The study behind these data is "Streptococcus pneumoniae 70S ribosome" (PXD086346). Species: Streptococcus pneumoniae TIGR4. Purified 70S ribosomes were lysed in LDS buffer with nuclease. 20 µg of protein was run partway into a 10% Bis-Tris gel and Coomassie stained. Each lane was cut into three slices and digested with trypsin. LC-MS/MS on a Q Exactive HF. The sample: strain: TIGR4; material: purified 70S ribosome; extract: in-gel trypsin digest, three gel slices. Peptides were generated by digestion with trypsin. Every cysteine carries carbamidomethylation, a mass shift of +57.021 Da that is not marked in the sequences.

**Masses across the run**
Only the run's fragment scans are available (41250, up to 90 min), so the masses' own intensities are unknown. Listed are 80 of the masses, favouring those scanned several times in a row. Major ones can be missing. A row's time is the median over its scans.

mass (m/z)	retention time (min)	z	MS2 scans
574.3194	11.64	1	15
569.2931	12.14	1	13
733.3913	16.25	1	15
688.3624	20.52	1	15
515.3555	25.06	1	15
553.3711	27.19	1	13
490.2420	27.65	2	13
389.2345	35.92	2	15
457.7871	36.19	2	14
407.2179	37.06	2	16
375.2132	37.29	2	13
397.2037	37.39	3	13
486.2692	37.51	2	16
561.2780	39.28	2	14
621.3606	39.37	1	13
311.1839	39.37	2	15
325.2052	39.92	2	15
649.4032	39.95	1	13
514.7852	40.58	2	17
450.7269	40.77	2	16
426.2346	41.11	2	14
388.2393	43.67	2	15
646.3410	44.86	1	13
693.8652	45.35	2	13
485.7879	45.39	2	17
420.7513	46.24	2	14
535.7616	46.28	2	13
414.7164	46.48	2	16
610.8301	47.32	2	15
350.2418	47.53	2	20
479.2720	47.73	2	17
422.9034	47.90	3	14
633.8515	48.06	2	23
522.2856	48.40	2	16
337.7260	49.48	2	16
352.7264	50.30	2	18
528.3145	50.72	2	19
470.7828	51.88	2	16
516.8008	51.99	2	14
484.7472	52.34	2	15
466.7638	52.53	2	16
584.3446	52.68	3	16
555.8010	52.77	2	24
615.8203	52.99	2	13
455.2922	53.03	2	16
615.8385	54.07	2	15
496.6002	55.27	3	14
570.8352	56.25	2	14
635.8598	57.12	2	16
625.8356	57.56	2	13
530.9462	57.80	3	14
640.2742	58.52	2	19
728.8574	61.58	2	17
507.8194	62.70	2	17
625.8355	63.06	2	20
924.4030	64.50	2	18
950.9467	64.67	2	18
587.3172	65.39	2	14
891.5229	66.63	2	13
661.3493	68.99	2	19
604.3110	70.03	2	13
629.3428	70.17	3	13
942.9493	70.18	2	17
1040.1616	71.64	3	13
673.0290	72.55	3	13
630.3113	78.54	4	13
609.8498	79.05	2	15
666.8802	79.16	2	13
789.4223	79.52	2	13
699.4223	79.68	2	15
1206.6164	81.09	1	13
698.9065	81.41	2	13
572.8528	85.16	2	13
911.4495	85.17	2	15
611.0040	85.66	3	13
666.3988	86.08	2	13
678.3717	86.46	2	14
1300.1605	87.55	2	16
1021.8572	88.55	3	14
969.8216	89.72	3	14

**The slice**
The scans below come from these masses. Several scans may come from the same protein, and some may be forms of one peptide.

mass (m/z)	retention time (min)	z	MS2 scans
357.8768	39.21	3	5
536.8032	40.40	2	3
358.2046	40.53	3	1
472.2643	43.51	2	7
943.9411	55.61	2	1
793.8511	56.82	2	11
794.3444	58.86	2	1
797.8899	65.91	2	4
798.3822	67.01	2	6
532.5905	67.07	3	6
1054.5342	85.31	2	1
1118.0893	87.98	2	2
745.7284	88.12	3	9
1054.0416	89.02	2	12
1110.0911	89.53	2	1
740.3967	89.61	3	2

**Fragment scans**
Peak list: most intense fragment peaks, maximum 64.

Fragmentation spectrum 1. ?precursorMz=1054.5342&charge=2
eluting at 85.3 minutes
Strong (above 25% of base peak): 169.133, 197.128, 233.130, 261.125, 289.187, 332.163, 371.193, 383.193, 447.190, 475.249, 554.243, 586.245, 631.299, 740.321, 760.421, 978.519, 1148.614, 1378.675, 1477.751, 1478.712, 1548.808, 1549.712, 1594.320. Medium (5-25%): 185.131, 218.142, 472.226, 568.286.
Match: M(+15.99)LADLAVN(+0.98)DAVAFTALADAAK
Probability correct: 95%
Other contenders: none
What each peak is: 447.190 b4; 1148.614 y12; 261.125 b2; 332.163 b3; 1378.675 y14; 233.130 a2; 475.249 y5; 1477.751 y15; 978.519 y10; 1548.808 y16; 631.299 b6; 760.421 y8; 383.193 b4-CH4SO; 197.128 b2-CH4SO; 289.187 y3; 371.193 ADLA internal

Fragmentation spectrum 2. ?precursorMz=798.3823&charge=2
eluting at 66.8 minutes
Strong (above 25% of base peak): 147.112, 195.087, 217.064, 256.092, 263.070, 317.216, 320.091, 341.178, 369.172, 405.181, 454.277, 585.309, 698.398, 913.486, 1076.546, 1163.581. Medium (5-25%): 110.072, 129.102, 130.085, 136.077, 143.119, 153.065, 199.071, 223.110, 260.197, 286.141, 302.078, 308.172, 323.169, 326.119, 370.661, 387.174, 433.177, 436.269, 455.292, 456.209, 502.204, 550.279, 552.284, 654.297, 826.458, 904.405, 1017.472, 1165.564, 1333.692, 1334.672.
Match: M(+15.99)N(+0.98)GLSYSQLMHGLK
Probability correct: 99%
Other contenders: none
What each peak is: 454.277 y4; 1163.581 y10; 913.486 y8; 320.091 b3; 1076.546 y9; 585.309 y5; 317.216 y3; 263.070 b2; 147.112 y1; 195.087 HG internal; 256.092 b3-CH4SO; 698.398 y6; 405.181 a4; 136.077 immonium Y; 1333.692 y12; 308.172 HGL internal; 199.071 b2-CH4SO; 130.085 y1-NH3; 110.072 immonium H; 302.078 b3-H2O; 826.458 y7; 260.197 y2; 129.102 y1-H2O; 433.177 b4; 456.209 b5-CH4SO; 286.141 N(+0.98)GL internal; 502.204 b5-H2O

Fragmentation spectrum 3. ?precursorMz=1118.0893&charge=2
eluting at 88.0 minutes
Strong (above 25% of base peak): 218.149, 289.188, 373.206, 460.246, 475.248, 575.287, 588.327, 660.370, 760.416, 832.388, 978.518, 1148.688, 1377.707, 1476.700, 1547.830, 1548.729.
Against scan 1, the neutral mass is about 127.11 Da heavier. Shared peaks include that scan's y3, y5, y8 and y10.
Match: KM(+15.99)LADLAVNDAVAFTALADAAK
Probability correct: 90%
Other contenders: none
What each peak is: 289.188 y3; 475.248 y5; 588.327 y6; 1547.830 y16; 1377.707 y14; 978.518 y10; 575.287 b5; 218.149 y2; 760.416 y8

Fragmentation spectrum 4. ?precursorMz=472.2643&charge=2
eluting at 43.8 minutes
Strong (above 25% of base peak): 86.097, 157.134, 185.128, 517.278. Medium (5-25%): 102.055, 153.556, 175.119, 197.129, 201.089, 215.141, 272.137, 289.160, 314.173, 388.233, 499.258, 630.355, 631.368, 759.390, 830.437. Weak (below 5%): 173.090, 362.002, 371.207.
Match: LAEIEVNR
Probability correct: 99%
Other contenders: none
What each peak is: 86.097 immonium L/I; 157.134 a2; 185.128 b2; 517.278 y4; 630.355 y5; 388.233 y3; 759.390 y6; 175.119 y1; 314.173 b3; 102.055 immonium E; 289.160 y2; 272.137 y2-NH3; 499.258 y4-H2O; 830.437 y7; 371.207 y3-NH3

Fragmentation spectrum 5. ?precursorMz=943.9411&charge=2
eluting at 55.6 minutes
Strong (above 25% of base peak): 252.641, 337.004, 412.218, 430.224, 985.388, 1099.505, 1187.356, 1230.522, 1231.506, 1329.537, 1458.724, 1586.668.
Match: TAKEQVMNSYYYAYR
Probability correct: 90%
Other contenders: none
What each peak is: 1230.522 y9; 430.224 b4; 412.218 b4-H2O; 1586.668 y12; 1099.505 y8

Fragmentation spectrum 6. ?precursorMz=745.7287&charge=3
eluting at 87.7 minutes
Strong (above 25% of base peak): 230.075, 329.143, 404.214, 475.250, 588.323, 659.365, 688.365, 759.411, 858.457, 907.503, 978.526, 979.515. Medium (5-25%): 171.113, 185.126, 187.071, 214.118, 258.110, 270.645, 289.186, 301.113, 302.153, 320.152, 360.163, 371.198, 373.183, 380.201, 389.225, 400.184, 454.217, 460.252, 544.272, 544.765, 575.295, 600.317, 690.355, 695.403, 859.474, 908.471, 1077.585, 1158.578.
Same neutral mass as scan 3, at another charge and at about the same time. Shared peaks include that scan's b5, y3, y5 and y10.
Match: KM(+15.99)LADLAVNDAVAFTALADAAK
Probability correct: 99%
Other contenders: none
What each peak is: 759.411 b7; 978.526 y10; 907.503 y9; 329.143 VND internal; 688.365 b6; 230.075 ND internal; 475.250 y5; 404.214 y4; 659.365 y7; 1077.585 y11; 1158.578 b11; 400.184 AVND internal; 289.186 y3; 544.272 b10^2; 695.403 b7-CH4SO; 371.198 b7-H2O^2; 301.113 NDA internal; 460.252 b4; 575.295 b5; 171.113 AV internal; 185.126 LA internal; 187.071 AD internal; 214.118 VN internal; 380.201 b7^2; 389.225 b3

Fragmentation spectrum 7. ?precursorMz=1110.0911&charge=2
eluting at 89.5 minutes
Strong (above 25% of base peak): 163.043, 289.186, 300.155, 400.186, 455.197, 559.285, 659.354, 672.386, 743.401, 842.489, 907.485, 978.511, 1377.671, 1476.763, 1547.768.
Relative to scan 3, the neutral mass is about 16.00 Da lighter. Shared peaks include scan 3's y3 and y10. Moved by the same mass: that scan's b5 to 559.285.
Match: KMLADLAVNDAVAFTALADAAK
Probability correct: 90%
Other contenders: none
What each peak is: 743.401 b7; 559.285 b5; 978.511 y10; 300.155 LAD internal; 1476.763 y15; 672.386 b6; 907.485 y9; 289.186 y3; 842.489 b8

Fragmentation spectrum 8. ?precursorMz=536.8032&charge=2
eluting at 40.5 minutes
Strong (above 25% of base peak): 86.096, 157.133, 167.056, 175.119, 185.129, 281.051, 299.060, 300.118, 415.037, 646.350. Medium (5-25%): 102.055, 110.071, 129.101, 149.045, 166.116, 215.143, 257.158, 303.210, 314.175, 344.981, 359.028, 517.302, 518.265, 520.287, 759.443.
Against scan 4, this peptide measures about 129.08 Da heavier. The peaks in common include scan 4's b2 and b3. Moved by the same mass: scan 4's y3 to 517.302 (y4 here), y4 to 646.350 (y5 here), y5 to 759.443 (y6 here).
Match: LAEIEVN(+0.98)RK
Probability correct: 98%
Other contenders: none
What each peak is: 86.096 immonium L/I; 185.129 b2; 157.133 a2; 646.350 y5; 517.302 y4; 314.175 b3; 303.210 y2; 759.443 y6; 129.101 y1-H2O; 102.055 immonium E

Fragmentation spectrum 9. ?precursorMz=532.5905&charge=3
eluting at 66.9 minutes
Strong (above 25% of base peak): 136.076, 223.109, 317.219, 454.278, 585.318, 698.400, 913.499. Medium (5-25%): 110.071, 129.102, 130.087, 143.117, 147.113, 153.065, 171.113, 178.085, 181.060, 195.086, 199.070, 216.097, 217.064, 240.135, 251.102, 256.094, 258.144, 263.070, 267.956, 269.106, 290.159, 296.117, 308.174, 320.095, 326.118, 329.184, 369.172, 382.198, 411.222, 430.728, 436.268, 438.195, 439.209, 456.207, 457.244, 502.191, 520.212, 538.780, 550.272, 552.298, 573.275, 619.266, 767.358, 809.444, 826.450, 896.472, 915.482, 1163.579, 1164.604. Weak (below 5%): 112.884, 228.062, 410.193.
Same neutral mass as scan 2, in a different charge state and at about the same time. The peaks in common include scan 2's y1, y3, y4, y5, y6, y7, y8 and y10.
Match: M(+15.99)N(+0.98)GLSYSQLMHGLK
Probability correct: 99%
Other contenders: none
What each peak is: 136.076 immonium Y; 454.278 y4; 585.318 y5; 223.109 SY-CO internal; 698.400 y6; 913.499 y8; 317.219 y3; 147.113 y1; 110.071 immonium H; 195.086 HG internal; 809.444 y7-NH3; 456.207 b5-CH4SO; 129.102 y1-H2O; 130.087 y1-NH3; 439.209 LMHG internal; 216.097 SQ internal; 143.117 GL-CO internal; 320.095 b3; 269.106 MH internal; 251.102 SY internal; 308.174 HGL internal; 199.070 b2-CH4SO; 826.450 y7; 1163.579 y10; 436.268 y4-H2O; 258.144 GLS internal; 896.472 y8-NH3; 520.212 b5; 171.113 GL internal; 263.070 b2; 502.191 b5-H2O; 240.135 GLS-H2O internal; 329.184 SQL internal; 457.244 y8^2; 538.780 y9^2; 256.094 b3-CH4SO

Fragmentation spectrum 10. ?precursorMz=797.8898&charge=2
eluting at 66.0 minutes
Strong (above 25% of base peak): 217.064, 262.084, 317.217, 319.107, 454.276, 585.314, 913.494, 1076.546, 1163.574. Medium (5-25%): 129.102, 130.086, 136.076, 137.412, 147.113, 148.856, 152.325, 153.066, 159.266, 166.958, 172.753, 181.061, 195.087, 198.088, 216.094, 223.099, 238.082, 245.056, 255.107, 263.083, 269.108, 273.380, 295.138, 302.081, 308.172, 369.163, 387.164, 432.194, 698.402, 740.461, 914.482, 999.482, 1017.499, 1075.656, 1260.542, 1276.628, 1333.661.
Against scan 9, the neutral mass is about 0.98 Da lighter. The peaks in common include scan 9's y1, y3, y4, y5, y6, y8 and y10. Moved by the same mass: that scan's b2 to 262.084, b3 to 319.107.
Match: M(+15.99)NGLSYSQLMHGLK
Probability correct: 99%
Other contenders: none
What each peak is: 262.084 b2; 454.276 y4; 1163.574 y10; 319.107 b3; 913.494 y8; 585.314 y5; 1076.546 y9; 317.217 y3; 147.113 y1; 255.107 b3-CH4SO; 198.088 b2-CH4SO; 302.081 b3-NH3; 195.087 HG internal; 698.402 y6; 136.076 immonium Y; 130.086 y1-NH3; 269.108 MH internal; 245.056 b2-NH3; 129.102 y1-H2O; 1260.542 b11-H2O; 432.194 b4; 308.172 HGL internal

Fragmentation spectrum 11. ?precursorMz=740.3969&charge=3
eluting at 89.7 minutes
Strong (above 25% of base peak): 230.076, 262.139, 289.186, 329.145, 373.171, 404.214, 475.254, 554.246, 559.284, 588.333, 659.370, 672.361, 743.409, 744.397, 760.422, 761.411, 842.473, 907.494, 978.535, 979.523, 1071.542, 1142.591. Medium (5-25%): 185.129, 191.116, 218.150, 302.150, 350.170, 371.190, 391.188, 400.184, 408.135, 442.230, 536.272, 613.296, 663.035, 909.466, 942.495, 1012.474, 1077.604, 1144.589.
Same neutral mass as scan 7, at another charge and at about the same time. The peaks in common include scan 7's b5, b7, b8, y3 and y9.
Match: KMLADLAVNDAVAFTALADAAK
Probability correct: 99%
Other contenders: none
What each peak is: 743.409 b7; 978.535 y10; 760.422 y8; 907.494 y9; 1142.591 b11; 842.473 b8; 475.254 y5; 588.333 y6; 659.370 y7; 230.076 ND internal; 329.145 VND internal; 404.214 y4; 1071.542 b10; 289.186 y3; 559.284 b5; 371.190 ADLA internal; 400.184 AVND internal; 536.272 b10^2; 218.150 y2; 1077.604 y11; 185.129 LA internal

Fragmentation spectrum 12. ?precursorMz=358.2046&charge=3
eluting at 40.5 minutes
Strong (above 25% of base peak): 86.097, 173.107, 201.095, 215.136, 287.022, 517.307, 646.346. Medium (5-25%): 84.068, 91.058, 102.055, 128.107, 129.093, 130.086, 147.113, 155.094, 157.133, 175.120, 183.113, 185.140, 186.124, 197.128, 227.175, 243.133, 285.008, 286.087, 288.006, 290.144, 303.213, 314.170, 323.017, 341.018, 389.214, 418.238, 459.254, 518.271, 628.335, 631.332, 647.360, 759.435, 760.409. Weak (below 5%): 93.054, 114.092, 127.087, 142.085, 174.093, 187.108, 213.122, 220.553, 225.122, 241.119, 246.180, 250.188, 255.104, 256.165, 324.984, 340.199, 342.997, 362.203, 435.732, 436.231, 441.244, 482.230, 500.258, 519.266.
The same neutral mass as scan 8, at another charge and at about the same time. The peaks in common include scan 8's b3, y2, y4, y5 and y6.
Match: LAEIEVN(+0.98)RK
Probability correct: 98%
Other contenders: none
What each peak is: 86.097 immonium L/I; 646.346 y5; 517.307 y4; 303.213 y2; 418.238 y3; 157.133 a2; 102.055 immonium E; 147.113 y1; 759.435 y6; 628.335 y5-H2O; 314.170 b3; 130.086 y1-NH3; 436.231 y7-NH3^2; 435.732 y7-H2O^2

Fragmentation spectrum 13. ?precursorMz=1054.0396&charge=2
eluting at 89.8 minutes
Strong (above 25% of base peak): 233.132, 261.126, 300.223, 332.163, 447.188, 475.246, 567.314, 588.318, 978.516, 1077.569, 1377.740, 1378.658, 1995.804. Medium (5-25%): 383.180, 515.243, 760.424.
Compared with scan 1, the neutral mass is about 0.99 Da lighter. Recurring here: scan 1's b2, b3, b4, y5, y8 and y10.
Match: M(+15.99)LADLAVNDAVAFTALADAAK
Probability correct: 90%
Other contenders: none
What each peak is: 447.188 b4; 261.126 b2; 233.132 a2; 978.516 y10; 332.163 b3; 475.246 y5; 567.314 b6-CH4SO; 760.424 y8

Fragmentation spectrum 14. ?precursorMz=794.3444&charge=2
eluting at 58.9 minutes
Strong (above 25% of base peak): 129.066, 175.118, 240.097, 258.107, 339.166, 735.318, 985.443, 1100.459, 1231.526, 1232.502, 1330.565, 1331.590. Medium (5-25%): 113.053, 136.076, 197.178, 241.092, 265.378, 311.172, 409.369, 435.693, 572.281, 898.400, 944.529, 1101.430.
Match: EQVMN(+0.98)SYYYAYR
Probability correct: 99%
Other contenders: none
What each peak is: 240.097 b2-H2O; 258.107 b2; 985.443 y7; 339.166 b3-H2O; 1100.459 y8; 1231.526 y9; 1232.502 b10-H2O; 175.118 y1; 1330.565 y10; 898.400 y6; 136.076 immonium Y; 572.281 y4

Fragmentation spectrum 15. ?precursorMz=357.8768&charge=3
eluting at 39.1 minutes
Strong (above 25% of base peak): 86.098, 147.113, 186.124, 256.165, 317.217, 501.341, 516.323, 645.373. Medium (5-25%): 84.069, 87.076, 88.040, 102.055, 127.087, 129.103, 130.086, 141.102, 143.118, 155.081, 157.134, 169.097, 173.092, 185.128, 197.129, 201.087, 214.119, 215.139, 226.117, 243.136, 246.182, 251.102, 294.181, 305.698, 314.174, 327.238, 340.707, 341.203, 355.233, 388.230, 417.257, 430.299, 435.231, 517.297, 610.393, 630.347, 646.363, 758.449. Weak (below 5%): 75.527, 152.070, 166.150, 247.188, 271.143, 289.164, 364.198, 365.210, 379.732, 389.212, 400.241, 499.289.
Against scan 8, this peptide measures about 0.98 Da lighter. The peaks in common include that scan's b2 and b3. Shifted by that mass: that scan's y4 to 516.323, y5 to 645.373, y6 to 758.449.
Match: LAEIEVNRK
Probability correct: 99%
Other contenders: none
What each peak is: 86.098 immonium L/I; 147.113 y1; 645.373 y5; 516.323 y4; 185.128 b2; 129.103 y1-H2O; 157.134 a2; 102.055 immonium E; 417.257 y3; 130.086 y1-NH3; 758.449 y6; 314.174 b3; 499.289 y4-NH3; 379.732 y6^2

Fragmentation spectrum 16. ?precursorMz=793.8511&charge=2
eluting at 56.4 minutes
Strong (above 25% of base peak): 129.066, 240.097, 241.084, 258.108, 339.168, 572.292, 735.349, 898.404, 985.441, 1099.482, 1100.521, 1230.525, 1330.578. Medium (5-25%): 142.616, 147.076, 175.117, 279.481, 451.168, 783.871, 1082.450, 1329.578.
Relative to scan 14, the neutral mass is about 0.99 Da lighter. Recurring here: that scan's b2, y1, y4, y6 and y7. Shifted by that mass: that scan's y8 to 1099.482, y9 to 1230.525, y10 to 1329.578.
Match: EQVMNSYYYAYR
Probability correct: 99%
Other contenders: none
What each peak is: 240.097 b2-H2O; 1099.482 y8; 258.108 b2; 1230.525 y9; 339.168 b3-H2O; 985.441 y7; 1330.578 y10 iso1; 898.404 y6; 735.349 y5; 572.292 y4; 241.084 b2-NH3; 1082.450 y8-NH3; 1329.578 y10; 175.117 y1

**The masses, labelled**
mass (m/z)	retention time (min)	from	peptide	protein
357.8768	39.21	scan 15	LAEIEVNRK	rplT
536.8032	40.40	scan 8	LAEIEVN(+0.98)RK	rplT
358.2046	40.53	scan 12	LAEIEVN(+0.98)RK	rplT
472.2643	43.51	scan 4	LAEIEVNR	rplT
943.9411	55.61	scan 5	TAKEQVMNSYYYAYR	rplT
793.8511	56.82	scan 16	EQVMNSYYYAYR	rplT
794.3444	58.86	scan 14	EQVMN(+0.98)SYYYAYR	rplT
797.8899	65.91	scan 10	M(+15.99)NGLSYSQLMHGLK	rplT
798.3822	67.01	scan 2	M(+15.99)N(+0.98)GLSYSQLMHGLK	rplT
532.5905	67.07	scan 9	M(+15.99)N(+0.98)GLSYSQLMHGLK	rplT
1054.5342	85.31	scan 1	M(+15.99)LADLAVN(+0.98)DAVAFTALADAAK	rplT
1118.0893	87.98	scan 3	KM(+15.99)LADLAVNDAVAFTALADAAK	rplT
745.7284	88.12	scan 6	KM(+15.99)LADLAVNDAVAFTALADAAK	rplT
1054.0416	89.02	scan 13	M(+15.99)LADLAVNDAVAFTALADAAK	rplT
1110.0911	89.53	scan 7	KMLADLAVNDAVAFTALADAAK	rplT
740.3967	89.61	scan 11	KMLADLAVNDAVAFTALADAAK	rplT

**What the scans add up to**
- Scans 1, 2, 3, 4, 5, 6, 7, 8, 9, 10, 11, 12, 13, 14, 15 and 16: 7 peptides of Large ribosomal subunit protein bL20 (rplT, P66112). These scans cover residues 34-48 and 71-114 of its 119 residues.